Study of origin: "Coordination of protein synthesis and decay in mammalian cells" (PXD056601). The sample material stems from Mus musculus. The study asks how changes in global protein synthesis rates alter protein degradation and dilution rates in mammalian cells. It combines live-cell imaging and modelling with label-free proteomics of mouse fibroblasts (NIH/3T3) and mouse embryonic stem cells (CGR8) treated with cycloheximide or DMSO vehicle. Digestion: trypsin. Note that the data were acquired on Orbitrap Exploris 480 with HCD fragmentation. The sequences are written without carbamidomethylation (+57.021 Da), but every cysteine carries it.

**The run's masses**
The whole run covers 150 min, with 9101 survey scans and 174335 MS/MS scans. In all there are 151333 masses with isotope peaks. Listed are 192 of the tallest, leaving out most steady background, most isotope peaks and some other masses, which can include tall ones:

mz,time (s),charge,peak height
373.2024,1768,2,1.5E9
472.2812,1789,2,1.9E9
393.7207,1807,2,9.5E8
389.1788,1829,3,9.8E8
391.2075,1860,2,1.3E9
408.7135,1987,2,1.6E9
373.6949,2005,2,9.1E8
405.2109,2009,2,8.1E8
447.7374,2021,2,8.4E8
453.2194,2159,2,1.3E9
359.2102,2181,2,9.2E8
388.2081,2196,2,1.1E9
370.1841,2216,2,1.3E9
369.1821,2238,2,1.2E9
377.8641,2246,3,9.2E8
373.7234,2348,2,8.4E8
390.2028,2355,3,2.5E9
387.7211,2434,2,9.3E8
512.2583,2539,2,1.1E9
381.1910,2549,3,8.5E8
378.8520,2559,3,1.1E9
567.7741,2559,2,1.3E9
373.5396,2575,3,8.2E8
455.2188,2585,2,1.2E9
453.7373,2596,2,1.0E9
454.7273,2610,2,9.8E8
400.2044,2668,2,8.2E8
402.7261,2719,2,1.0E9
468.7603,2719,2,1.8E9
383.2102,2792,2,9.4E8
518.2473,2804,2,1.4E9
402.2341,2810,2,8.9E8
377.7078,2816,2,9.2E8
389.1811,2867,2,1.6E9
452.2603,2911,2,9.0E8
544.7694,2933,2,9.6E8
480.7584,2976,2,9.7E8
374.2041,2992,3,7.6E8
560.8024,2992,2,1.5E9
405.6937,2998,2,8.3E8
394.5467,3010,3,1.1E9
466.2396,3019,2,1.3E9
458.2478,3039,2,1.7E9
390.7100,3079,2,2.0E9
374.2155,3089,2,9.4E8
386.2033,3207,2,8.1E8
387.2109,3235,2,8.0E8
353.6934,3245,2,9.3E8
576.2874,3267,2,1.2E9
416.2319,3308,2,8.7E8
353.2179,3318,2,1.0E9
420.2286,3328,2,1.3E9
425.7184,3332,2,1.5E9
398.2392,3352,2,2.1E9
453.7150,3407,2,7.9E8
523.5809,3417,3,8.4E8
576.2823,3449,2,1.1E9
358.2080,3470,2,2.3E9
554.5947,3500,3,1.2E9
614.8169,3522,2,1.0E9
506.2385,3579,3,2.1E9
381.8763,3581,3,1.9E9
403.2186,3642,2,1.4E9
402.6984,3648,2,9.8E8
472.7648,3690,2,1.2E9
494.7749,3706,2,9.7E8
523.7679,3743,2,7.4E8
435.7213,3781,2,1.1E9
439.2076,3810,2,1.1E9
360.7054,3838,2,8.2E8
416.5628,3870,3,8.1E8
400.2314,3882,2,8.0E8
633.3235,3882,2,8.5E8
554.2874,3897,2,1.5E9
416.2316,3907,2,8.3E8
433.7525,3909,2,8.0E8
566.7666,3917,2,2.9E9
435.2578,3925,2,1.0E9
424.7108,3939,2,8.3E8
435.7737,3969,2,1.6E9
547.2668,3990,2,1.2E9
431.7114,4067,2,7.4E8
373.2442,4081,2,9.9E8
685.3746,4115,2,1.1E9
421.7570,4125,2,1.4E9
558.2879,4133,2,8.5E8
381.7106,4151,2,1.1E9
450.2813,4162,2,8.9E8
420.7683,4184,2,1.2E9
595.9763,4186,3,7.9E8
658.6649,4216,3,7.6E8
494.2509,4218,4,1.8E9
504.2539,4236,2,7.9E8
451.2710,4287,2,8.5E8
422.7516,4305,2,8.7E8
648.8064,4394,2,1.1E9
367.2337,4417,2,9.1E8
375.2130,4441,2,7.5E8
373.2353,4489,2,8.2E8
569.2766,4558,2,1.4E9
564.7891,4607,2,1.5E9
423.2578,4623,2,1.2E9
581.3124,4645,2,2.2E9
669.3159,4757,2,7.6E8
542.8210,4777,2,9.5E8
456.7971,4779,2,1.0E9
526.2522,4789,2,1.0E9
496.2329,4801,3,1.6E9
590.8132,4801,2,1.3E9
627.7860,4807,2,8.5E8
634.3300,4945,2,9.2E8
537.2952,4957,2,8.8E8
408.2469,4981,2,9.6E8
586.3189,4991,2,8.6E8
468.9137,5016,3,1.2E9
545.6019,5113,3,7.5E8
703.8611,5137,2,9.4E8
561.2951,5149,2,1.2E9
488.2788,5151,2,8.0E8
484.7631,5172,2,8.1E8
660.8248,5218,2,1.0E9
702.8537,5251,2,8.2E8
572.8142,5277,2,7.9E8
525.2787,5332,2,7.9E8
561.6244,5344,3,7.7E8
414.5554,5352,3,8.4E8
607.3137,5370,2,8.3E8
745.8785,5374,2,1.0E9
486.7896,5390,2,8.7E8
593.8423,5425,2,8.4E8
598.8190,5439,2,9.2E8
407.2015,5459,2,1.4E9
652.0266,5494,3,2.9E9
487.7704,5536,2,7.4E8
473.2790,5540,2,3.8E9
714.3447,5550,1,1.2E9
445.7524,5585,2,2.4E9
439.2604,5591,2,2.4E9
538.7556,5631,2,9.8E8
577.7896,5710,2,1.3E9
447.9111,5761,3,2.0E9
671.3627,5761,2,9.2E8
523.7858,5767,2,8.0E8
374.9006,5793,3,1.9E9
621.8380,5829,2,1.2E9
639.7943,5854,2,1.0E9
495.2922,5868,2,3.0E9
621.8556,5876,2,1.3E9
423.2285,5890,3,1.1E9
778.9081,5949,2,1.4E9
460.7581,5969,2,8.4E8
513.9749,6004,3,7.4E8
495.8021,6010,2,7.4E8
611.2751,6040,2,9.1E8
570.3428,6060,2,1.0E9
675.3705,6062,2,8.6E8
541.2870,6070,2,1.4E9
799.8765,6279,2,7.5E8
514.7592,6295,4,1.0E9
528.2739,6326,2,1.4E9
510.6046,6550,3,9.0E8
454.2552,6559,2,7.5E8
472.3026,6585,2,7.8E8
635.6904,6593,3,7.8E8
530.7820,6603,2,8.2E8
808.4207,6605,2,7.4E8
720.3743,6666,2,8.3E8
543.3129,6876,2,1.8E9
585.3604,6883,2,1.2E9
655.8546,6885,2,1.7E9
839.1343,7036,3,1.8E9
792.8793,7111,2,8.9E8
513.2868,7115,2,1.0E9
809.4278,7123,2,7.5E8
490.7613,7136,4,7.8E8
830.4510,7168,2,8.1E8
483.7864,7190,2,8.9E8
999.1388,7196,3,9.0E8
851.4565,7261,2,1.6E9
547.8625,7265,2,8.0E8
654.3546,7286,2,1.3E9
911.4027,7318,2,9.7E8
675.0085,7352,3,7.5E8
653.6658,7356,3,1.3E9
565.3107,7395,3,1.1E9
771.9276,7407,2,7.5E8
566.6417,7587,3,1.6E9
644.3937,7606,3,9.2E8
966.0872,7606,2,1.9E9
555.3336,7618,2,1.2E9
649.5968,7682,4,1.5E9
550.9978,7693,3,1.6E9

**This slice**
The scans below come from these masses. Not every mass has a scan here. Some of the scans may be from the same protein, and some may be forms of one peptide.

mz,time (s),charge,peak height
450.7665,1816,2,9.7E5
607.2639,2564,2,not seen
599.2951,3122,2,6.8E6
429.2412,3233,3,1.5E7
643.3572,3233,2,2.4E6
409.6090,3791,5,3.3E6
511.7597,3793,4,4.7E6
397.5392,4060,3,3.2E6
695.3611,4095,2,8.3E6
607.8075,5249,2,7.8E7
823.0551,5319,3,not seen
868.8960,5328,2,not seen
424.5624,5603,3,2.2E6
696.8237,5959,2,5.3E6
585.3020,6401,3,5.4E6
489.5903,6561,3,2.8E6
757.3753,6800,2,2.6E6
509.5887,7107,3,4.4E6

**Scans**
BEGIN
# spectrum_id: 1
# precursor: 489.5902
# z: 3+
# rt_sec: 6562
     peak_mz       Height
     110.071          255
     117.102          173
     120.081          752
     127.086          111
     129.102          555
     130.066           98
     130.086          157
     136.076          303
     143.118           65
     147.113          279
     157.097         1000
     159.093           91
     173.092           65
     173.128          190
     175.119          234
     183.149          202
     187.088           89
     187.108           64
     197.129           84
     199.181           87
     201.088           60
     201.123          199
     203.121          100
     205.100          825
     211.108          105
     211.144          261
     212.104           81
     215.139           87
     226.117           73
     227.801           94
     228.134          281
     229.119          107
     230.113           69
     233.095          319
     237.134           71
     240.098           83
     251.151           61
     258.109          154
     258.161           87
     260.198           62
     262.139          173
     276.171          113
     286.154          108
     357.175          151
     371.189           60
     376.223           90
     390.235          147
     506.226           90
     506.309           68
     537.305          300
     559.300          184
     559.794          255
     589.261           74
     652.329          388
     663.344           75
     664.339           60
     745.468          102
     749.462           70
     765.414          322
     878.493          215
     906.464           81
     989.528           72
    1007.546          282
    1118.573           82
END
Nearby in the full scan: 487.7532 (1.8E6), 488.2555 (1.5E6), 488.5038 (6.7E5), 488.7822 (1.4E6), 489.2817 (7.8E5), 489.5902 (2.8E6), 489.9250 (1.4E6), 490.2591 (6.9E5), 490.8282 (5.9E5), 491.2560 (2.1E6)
What each peak is:
y1 +K	147.113
y2 +D	262.139
y3 +K	390.235
y4 +F	537.305
y5 +D	652.329
y6 +L	765.414
y7 +L	878.493
y8 +E	1007.546
b2 +TM	233.095
b5 +VQE	589.261
y1-18	129.102
y1-17	130.086
y3-17^2	187.108
y8-18	989.528
y9-17	1118.573
y9-18^2	559.300
y9-17^2	559.794
a2	205.100
internal LD-28	201.123
internal VQ	228.134
internal LD	229.119
internal QE-28	230.113
internal QE-18	240.098
internal QE	258.109
internal FK	276.171
internal VQE	357.175
internal QEL	371.189
internal DFKD	506.226
Imm-F	120.081
Matches:
1) TMVQELLDFKDK	99%

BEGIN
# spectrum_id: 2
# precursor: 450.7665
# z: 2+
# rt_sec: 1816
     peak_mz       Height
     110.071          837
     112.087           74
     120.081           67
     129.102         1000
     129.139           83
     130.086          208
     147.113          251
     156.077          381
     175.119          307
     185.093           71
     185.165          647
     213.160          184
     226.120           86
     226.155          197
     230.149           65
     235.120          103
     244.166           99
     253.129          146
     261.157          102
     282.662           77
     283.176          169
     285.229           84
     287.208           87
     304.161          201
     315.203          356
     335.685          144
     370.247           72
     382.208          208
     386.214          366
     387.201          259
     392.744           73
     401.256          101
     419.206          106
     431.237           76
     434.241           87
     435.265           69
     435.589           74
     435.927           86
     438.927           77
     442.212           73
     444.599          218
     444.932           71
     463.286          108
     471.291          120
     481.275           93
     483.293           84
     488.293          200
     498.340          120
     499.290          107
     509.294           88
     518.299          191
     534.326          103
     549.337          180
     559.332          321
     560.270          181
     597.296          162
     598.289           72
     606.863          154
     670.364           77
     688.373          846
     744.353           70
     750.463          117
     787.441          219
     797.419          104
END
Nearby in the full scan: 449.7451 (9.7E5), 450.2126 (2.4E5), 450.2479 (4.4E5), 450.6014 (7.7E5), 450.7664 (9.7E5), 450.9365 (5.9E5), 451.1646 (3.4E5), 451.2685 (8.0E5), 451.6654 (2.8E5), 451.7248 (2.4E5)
What each peak is:
y1 +K	147.113
y4 +ANR	488.293
y5 +A	559.332
y6 +E	688.373
y7 +V	787.441
b2 +IV	213.160
y1-18	129.102
y1-17	130.086
y6-18	670.364
y6-18^2	335.685
a2	185.165
Imm-R-17	112.087
Matches:
1) IVEAANRK	99%

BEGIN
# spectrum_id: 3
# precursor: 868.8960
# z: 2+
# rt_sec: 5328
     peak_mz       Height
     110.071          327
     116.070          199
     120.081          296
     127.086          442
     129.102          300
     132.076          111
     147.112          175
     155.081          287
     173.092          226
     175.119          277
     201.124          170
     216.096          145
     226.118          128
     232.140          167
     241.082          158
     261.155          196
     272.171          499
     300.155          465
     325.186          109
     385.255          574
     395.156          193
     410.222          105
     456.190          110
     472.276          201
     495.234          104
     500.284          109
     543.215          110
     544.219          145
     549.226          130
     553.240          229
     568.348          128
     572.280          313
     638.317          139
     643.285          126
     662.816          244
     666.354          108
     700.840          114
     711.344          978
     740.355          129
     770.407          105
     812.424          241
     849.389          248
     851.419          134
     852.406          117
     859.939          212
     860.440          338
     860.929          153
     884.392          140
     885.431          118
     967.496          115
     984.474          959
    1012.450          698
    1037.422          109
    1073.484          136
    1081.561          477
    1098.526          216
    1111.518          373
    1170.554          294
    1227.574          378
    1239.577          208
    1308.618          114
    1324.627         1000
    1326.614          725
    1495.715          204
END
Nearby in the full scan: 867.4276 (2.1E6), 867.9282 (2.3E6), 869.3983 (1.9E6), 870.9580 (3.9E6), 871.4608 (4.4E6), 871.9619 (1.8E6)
What each peak is:
y1 +R	175.119
y2 +P	272.171
y3 +L	385.255
y4 +D	500.284
y7 +PSQ	812.424
y9 +DG	984.474
y10 +W	1170.554
y11 +G	1227.574
y12 +P	1324.627
y12^2	662.816
y13^2 +P	711.344
b2-18	241.082
b4-18	395.156
b6-18	549.226
internal PGWD	456.190
internal PPGWD	553.240
internal PSQDLP	638.317
Matches:
1) EEGPPGWDGPSQDLPR	99%

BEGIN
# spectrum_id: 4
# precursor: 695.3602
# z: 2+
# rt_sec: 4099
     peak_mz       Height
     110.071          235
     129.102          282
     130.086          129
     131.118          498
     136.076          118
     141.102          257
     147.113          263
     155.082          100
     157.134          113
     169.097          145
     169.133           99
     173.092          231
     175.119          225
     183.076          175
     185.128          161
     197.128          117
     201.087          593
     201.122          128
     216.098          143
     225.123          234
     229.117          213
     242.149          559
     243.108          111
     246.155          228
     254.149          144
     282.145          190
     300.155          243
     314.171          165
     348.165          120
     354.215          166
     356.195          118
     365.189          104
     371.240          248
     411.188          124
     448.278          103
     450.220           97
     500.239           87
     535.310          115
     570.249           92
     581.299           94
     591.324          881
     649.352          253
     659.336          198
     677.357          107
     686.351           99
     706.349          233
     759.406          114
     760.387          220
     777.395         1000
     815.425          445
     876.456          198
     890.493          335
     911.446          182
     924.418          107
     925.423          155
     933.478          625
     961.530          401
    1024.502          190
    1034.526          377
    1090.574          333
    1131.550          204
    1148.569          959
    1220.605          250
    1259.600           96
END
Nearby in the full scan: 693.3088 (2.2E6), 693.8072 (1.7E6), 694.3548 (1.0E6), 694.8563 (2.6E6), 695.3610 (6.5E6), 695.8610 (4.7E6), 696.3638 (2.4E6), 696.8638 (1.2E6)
What each peak is:
y1 +K	147.113
y4 +TSI	448.278
y5 +S	535.310
y6 +N	649.352
y8 +IQ	890.493
y9 +A	961.530
y10 +E	1090.574
b2 +EA	201.087
b3 +V	300.155
b5 +EA	500.239
y1-18	129.102
y1-17	130.086
y7-18	759.406
y7-17	760.387
b2-18	183.076
b3-18	282.145
b4-18	411.188
b9-17	925.423
a2	173.092
internal EAI	314.171
Matches:
1) EAVEAIQNSTSIK	90%
Probably mixed in: LQNTGVADGYPVR, 2+, precursor 695.36. Ions: y1 175.119, b2 242.149, b3 356.195, y3 371.240, y5 591.324, y6 706.349, y8 876.456, y9 933.478, y10 1034.526, y11 1148.569

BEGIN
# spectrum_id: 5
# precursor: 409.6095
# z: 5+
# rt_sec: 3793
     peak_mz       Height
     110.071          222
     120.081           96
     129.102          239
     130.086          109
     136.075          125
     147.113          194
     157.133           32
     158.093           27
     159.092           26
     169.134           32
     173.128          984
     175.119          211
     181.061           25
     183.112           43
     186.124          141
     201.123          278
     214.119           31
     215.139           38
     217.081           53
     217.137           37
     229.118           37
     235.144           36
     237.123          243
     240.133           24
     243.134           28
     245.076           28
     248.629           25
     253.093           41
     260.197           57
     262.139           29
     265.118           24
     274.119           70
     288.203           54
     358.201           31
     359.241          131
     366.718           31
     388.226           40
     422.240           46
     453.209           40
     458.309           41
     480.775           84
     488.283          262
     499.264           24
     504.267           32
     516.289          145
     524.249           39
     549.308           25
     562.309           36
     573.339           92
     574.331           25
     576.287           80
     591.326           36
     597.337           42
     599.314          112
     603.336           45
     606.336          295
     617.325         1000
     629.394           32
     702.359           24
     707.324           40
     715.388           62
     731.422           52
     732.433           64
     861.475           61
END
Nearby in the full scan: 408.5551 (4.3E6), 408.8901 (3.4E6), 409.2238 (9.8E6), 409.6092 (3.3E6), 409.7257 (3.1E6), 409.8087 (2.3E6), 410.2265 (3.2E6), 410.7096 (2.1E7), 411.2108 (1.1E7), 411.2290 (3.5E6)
What each peak is:
y1 +K	147.113
y2 +I	260.197
y5 +HEA	597.337
b2 +SL	201.123
b4 +HD	453.209
b5 +A	524.249
y1-18	129.102
y1-17	130.086
y9-18^2	504.267
b2-18	183.112
a2	173.128
Imm-H	110.071
Matches:
1) SLHDALSGHTSNNIHEAIK	90%

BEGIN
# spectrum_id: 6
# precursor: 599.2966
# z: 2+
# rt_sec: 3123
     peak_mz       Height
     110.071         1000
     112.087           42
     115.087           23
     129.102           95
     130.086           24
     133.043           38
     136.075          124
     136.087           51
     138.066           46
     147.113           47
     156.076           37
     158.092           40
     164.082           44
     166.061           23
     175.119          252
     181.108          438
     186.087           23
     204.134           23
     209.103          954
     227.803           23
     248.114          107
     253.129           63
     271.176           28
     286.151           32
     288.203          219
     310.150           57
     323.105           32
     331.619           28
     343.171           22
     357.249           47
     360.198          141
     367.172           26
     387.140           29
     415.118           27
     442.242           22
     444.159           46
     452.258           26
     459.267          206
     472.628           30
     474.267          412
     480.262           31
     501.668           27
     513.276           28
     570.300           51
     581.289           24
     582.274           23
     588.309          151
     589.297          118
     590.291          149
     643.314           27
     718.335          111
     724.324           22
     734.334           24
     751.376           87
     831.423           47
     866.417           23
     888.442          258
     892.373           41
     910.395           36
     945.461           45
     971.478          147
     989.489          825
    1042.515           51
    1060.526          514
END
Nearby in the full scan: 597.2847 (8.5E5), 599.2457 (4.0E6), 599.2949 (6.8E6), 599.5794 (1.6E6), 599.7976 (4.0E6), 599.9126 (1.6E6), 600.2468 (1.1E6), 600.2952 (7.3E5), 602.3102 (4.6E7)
What each peak is:
y1 +R	175.119
y2 +L	288.203
y4 +GE	474.267
y5 +D	589.297
y6 +E	718.335
y7 +I	831.423
y8 +G	888.442
y9 +T	989.489
y10 +A	1060.526
b2 +HA	209.103
b3 +T	310.150
b4 +G	367.172
b7 +IED	724.324
b9 +GE	910.395
y1-17	158.092
y2-17	271.176
y9-18	971.478
y10-18	1042.515
b9-18	892.373
a2	181.108
precursor-18^2	590.291
Imm-H	110.071
Imm-R-17	112.087
Matches:
1) HATGIEDGELR	99%

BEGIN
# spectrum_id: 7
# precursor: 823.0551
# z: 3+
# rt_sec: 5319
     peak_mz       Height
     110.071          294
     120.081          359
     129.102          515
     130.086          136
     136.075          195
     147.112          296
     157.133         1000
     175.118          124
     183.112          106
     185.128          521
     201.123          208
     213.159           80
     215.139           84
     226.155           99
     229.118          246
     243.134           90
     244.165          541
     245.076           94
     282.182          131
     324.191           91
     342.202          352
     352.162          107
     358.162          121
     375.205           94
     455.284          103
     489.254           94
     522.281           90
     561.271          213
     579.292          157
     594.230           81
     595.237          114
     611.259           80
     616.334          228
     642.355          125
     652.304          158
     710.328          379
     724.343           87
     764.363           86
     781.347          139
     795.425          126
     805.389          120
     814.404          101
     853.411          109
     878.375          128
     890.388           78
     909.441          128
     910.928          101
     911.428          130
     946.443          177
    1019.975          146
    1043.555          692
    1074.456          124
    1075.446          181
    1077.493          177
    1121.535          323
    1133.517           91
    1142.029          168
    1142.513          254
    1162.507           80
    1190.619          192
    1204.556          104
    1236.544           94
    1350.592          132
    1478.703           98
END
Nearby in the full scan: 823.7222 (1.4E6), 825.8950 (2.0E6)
What each peak is:
y1 +K	147.112
y2 +P	244.165
y3 +M	375.205
y4 +N	489.254
y5 +Y	652.304
y6 +E	781.347
y7 +K	909.441
y9 +PD	1121.535
y9^2	561.271
y10 +D	1236.544
y11 +N	1350.592
y12 +K	1478.703
y14^2 +NI	853.411
y15^2 +D	910.928
y16^2 +A	946.443
y17^2 +F	1019.975
y18^2 +D	1077.493
y19^2 +E	1142.029
b2 +AL	185.128
y1-18	129.102
y1-17	130.086
y2-18	226.155
y19-17^2	1133.517
a2	157.133
internal LE-28	215.139
internal LE	243.134
internal ED	245.076
internal LED	358.162
Imm-F	120.081
Imm-Y	136.075
y15^2 M+1	911.428
Matches:
1) ALEDFADNIKNDPDKEYNMPK	99%

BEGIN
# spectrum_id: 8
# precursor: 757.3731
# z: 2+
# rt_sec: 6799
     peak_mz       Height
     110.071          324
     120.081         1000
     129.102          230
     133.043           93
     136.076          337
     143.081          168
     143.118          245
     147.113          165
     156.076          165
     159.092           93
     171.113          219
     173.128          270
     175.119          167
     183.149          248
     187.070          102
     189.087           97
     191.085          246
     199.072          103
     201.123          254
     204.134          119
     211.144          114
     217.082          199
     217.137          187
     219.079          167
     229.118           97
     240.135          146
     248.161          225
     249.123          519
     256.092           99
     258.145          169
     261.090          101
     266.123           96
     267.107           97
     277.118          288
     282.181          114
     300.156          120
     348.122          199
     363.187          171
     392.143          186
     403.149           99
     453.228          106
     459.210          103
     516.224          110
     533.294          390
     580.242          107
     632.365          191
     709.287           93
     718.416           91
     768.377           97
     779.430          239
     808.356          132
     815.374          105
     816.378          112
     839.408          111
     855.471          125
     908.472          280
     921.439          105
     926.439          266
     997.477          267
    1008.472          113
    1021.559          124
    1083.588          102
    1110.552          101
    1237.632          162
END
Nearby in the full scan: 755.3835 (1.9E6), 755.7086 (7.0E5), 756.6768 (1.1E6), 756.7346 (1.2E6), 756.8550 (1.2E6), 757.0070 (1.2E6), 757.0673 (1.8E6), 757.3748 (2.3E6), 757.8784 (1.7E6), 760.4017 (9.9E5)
What each peak is:
y1 +K	147.113
y2 +T	248.161
y3 +D	363.187
y5 +GI	533.294
y6 +V	632.365
y7 +F	779.430
y8 +E	908.472
y9 +L	1021.559
y11 +DT	1237.632
b2 +FE	277.118
b3 +D	392.143
y1-18	129.102
a2	249.123
internal EDTL	459.210
Imm-F	120.081
Matches:
1) FEDTLEFVGIDTK	99%

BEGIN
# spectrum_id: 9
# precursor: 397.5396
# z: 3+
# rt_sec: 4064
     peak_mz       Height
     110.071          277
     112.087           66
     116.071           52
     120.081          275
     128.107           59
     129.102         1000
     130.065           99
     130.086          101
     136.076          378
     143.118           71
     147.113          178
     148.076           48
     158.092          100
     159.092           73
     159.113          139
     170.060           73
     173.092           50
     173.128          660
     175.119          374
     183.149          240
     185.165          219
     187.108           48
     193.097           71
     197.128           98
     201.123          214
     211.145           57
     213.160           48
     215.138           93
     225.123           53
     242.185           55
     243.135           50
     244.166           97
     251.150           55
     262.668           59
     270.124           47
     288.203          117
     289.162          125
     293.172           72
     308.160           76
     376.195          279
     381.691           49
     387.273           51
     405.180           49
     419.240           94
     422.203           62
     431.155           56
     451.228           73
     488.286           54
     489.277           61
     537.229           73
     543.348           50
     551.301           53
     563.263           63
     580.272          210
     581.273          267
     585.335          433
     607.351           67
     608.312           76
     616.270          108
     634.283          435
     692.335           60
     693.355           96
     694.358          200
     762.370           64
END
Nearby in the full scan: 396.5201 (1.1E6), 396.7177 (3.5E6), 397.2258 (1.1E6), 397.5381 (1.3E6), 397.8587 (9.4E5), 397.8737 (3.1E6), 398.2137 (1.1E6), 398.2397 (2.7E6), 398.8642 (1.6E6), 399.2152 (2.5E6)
What each peak is:
y1 +R	175.119
y3 +NS	376.195
y5 +EE	634.283
y6 +K	762.370
y6^2	381.691
b2 +SV	187.108
y1-17	158.092
y5-18	616.270
a2	159.113
Imm-R-17	112.087
Matches:
1) SVEIKEENSR	75%

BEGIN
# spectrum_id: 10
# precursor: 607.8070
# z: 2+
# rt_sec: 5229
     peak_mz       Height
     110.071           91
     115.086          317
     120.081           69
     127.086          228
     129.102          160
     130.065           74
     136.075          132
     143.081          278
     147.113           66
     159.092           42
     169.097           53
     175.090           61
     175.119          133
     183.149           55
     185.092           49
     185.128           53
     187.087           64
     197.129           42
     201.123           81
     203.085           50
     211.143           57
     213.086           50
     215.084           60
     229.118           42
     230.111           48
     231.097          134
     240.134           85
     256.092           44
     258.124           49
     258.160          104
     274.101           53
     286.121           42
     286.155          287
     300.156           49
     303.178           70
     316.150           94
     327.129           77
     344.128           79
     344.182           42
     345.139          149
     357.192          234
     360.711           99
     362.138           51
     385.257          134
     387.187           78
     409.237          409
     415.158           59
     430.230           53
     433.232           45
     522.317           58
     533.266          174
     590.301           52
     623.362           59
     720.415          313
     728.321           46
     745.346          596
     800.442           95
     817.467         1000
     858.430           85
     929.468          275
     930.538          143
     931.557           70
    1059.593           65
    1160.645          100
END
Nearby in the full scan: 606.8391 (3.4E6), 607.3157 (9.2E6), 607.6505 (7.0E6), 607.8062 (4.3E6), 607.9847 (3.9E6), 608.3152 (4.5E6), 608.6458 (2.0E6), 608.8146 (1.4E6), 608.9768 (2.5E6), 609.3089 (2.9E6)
What each peak is:
y1 +R	175.119
y2 +Q	303.178
y4 +TE	533.266
y6 +PD	745.346
y7 +I	858.430
y8 +A	929.468
b2 +VW	286.155
b3 +A	357.192
y6-17	728.321
a2	258.160
Imm-W	159.092
Matches:
1) VWAIPDTEQR	90%
Probably mixed in: AASDIAMTELPPTHPIR, 3+, precursor 607.32. Ions: b2 143.081, b3 230.111, b4 345.139, y3 385.257, y4 522.317, y5 623.362, y6 720.415, y7 817.467, y9 1059.593, y10 1160.645

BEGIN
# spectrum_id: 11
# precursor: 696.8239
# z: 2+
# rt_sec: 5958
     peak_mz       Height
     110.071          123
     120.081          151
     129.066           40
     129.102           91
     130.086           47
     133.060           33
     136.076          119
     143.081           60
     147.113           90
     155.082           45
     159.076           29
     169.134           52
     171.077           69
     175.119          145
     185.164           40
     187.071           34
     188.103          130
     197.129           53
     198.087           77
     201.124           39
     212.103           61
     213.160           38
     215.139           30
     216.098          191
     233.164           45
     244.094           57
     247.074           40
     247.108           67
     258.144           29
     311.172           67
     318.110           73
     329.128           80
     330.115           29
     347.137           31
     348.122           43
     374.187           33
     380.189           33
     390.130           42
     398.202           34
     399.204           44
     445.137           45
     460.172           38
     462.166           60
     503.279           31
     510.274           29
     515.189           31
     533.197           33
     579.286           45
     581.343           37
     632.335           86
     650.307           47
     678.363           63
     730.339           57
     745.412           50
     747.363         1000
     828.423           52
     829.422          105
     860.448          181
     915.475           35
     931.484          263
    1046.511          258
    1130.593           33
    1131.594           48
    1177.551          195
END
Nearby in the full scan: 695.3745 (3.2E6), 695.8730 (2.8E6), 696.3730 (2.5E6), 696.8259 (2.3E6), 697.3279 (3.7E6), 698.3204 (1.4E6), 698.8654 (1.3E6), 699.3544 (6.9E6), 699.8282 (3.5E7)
What each peak is:
y1 +R	175.119
y5	650.307
y6 +P	747.363
y6^2	374.187
y7 +L	860.448
y8 +A	931.484
y9 +D	1046.511
y10 +M	1177.551
b2 +NT	216.098
b3 +M	347.137
b4 +D	462.166
b5 +A	533.197
y6-17	730.339
b2-18	198.087
b3-18	329.128
b3-17	330.115
b4-17	445.137
b5-18	515.189
a2	188.103
internal DA-28	159.076
internal DA	187.071
internal MD	247.074
internal MDA	318.110
internal TMD	348.122
Matches:
1) NTMDALPACMLR	99%

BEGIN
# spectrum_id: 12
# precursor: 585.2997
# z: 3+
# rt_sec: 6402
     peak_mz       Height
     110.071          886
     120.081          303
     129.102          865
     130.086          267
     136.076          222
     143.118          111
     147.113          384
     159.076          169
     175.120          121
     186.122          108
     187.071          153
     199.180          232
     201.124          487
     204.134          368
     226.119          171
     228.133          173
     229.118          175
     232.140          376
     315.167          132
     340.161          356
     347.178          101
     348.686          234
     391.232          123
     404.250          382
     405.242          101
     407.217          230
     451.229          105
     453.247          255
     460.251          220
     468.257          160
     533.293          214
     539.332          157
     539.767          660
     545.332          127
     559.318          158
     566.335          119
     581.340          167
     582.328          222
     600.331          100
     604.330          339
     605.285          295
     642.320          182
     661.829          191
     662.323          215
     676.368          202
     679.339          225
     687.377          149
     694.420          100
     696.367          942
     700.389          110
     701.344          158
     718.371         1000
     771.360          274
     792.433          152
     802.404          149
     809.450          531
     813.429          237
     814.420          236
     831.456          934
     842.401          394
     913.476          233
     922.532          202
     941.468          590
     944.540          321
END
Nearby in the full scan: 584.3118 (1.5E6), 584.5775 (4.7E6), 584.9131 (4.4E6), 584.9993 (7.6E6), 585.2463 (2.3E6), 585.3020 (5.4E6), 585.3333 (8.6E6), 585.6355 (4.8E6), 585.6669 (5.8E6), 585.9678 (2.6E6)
What each peak is:
y1 +K	147.113
y2 +G	204.134
y5 +LVE	545.332
y6 +M	676.368
y7 +H	813.429
y7^2	407.217
b6	642.320
b7 +E	771.360
b8 +A	842.401
b9 +V	941.468
b10^2 +H	539.767
b11^2 +M	605.285
b12^2 +L	661.829
y1-18	129.102
y1-17	130.086
y2-18	186.122
y3-18	315.167
a9	913.476
Imm-H	110.071
Matches:
1) ARGDLEEAVHMLVEGK	99%
Probably mixed in: DLKPQNLLINAEGSIK, 3+, precursor 585.00. Ions: b2 229.118, y4 404.250, y5 533.293, b5 582.328, y6 604.330, b6 696.367, y7 718.371, b7 809.450, y8 831.456, b8 922.532, y9 944.540

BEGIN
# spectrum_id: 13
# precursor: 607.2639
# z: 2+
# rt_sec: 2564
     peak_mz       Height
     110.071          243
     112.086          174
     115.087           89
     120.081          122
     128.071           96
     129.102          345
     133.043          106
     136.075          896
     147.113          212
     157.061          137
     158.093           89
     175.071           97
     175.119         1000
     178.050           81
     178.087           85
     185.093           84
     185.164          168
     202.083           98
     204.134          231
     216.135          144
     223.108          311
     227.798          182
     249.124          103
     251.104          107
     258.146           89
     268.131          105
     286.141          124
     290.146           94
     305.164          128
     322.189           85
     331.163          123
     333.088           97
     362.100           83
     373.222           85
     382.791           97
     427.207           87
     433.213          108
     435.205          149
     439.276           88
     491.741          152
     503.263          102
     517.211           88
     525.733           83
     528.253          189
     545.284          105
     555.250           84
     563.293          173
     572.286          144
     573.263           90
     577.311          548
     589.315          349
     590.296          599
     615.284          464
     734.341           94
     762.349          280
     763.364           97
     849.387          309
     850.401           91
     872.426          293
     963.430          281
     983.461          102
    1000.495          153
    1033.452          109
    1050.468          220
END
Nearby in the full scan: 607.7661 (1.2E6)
What each peak is:
y1 +R	175.119
y2 +D	290.146
y3 +H	427.207
y4 +T	528.253
y5 +S	615.284
y6 +F	762.349
y7 +S	849.387
y8 +N	963.430
y9 +S	1050.468
y9^2	525.733
b2 +YS	251.104
y1-17	158.093
a2	223.108
internal SN	202.083
Imm-H	110.071
Imm-R-17	112.086
Imm-F	120.081
Imm-Y	136.075
Matches:
1) YSNSFSTHDR	99%

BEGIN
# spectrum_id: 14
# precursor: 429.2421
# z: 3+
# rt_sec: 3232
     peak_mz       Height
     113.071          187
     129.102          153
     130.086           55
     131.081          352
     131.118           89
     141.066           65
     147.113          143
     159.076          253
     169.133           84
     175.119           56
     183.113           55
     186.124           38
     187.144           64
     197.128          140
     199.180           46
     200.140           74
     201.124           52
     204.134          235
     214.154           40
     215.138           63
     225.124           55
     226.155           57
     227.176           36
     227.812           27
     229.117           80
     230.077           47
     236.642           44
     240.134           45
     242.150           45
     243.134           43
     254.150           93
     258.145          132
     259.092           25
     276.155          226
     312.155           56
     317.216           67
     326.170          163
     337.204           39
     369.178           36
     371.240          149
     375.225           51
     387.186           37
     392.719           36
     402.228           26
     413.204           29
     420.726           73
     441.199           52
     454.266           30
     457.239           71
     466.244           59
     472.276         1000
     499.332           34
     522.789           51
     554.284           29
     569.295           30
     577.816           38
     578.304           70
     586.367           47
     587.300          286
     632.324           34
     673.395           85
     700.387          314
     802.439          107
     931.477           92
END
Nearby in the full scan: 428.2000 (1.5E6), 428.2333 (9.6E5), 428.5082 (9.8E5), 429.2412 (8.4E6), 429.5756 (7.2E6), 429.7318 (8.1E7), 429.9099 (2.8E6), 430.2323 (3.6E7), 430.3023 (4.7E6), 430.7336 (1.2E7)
What each peak is:
y1 +R	175.119
y3 +PV	371.240
y3^2	186.124
y4 +K	499.332
y5 +S	586.367
y6 +S	673.395
y6^2	337.204
y7 +E	802.439
y8 +E	931.477
y8^2	466.244
y9^2 +I	522.789
b2 +LQ	242.150
y7-18^2	392.719
y8-18^2	457.239
y10-18^2	577.816
y10-17^2	578.304
b2-17	225.124
a2	214.154
Matches:
1) LQIEESSKPVR	99%

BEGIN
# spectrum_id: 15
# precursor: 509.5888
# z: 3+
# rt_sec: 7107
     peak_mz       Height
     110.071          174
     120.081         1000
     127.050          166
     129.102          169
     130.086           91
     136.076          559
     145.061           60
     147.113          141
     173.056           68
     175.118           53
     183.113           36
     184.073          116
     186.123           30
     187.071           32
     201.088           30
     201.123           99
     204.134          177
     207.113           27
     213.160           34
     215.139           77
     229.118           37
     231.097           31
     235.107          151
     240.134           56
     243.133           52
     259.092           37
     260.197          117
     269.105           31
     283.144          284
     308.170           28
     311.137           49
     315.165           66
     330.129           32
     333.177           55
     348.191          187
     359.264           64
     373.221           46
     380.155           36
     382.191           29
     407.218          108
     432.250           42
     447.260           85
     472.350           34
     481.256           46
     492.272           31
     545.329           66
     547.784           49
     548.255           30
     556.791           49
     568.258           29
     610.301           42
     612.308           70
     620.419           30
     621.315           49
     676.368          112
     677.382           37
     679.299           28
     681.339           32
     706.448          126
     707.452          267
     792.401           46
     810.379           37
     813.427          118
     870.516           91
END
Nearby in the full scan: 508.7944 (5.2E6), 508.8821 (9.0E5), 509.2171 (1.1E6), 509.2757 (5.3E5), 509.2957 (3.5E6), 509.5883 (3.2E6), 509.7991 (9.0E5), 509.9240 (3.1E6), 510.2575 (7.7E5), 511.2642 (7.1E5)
Compared with scan 12, this peptide measures about 227.13 Da lighter. Shared peaks include that scan's y1, y2, y5, y6, y7 and y7^2. Moved by the same mass, divided by the ion's charge: scan 12's b12^2 to 548.255 (b10^2 here).
What each peak is:
y1 +K	147.113
y2 +G	204.134
y3 +E	333.177
y5 +LV	545.329
y6 +M	676.368
y7 +H	813.427
y7^2	407.218
y9^2 +AV	492.272
y10^2 +E	556.791
y11^2 +E	621.315
b2 +GD	173.056
b10^2	548.255
y1-18	129.102
y1-17	130.086
y2-18	186.123
y3-18	315.165
y10-18^2	547.784
y11-18^2	612.308
a2	145.061
internal AVH	308.170
internal EEA	330.129
internal HML	382.191
internal VHML	481.256
Imm-H	110.071
Matches:
1) GDLEEAVHMLVEGK	99%

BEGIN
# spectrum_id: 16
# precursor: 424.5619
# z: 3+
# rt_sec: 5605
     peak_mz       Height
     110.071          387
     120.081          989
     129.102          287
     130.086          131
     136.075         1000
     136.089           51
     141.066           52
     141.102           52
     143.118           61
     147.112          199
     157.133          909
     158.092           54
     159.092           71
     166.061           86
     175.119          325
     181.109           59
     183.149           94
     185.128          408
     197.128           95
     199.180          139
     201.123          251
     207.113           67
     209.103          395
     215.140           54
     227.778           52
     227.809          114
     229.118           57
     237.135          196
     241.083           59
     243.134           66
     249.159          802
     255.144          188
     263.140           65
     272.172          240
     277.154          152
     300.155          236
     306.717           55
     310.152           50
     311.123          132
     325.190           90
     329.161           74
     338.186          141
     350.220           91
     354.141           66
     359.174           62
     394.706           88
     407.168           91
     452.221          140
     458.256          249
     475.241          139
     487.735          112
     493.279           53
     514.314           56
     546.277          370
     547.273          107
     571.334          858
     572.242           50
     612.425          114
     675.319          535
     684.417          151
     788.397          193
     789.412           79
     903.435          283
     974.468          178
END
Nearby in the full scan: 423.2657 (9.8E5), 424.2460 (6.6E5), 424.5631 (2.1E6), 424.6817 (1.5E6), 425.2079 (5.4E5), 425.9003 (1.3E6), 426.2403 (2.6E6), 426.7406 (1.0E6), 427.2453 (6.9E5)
What each peak is:
y1 +R	175.119
y2 +Y	338.186
y3 +H	475.241
y4 +A	546.277
y5 +E	675.319
y6 +I	788.397
y6^2	394.706
y7 +D	903.435
y7^2	452.221
y8 +A	974.468
y8^2	487.735
b2 +AL	185.128
y1-17	158.092
y5-18^2	329.161
a2	157.133
internal AH-28	181.109
internal DI-28	201.123
internal AH	209.103
internal IE-28	215.140
internal DI	229.118
internal IE	243.134
internal LAD	300.155
Imm-H	110.071
Imm-Y	136.075
Matches:
1) ALLADIEAHYR	99%

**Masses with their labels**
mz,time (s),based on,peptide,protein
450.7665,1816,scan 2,IVEAANRK,Ndufaf2
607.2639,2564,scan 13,YSNSFSTHDR,Tk1
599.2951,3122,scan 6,HATGIEDGELR,Cul4b
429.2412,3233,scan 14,LQIEESSKPVR,Gtf2f2
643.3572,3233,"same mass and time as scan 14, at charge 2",LQIEESSKPVR,Gtf2f2
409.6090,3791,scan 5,SLHDALSGHTSNNIHEAIK,Elp3
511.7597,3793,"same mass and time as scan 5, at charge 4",SLHDALSGHTSNNIHEAIK,Elp3
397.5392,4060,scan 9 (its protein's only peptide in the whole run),SVEIKEENSR (uncertain),"Chd9, if the peptide is right (rests on one peptide)"
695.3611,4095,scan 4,EAVEAIQNSTSIK,Cul4b
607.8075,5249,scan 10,VWAIPDTEQR,Exoc7
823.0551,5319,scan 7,ALEDFADNIKNDPDKEYNMPK,Exoc7
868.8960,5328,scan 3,EEGPPGWDGPSQDLPR,Cuedc2
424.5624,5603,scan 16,ALLADIEAHYR,Washc5
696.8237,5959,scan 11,NTMDALPACMLR,Tk1
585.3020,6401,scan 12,ARGDLEEAVHMLVEGK,Cuedc2
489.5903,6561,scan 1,TMVQELLDFKDK,Cul4b
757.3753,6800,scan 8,FEDTLEFVGIDTK,Cul4b
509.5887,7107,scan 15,GDLEEAVHMLVEGK,Cuedc2

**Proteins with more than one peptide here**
- Scans 1, 4, 6 and 8: 4 peptides of Cullin-4B (Cul4b, A2A432). These scans cover residues 175-187, 279-291, 571-582 and 826-836 of its 970 residues.
- Scans 3, 12 and 15: 3 peptides of CUE domain-containing protein 2 (Cuedc2, Q9CXX9). These scans cover residues 168-199 of its 284 residues.
- Scans 7 and 10: 2 peptides of Exocyst complex component 7 (Exoc7, O35250). These scans cover residues 424-444 and 634-643 of its 697 residues.
- Scans 11 and 13: 2 peptides of Thymidine kinase, cytosolic (Tk1, P04184). These scans cover residues 61-82 of its 233 residues.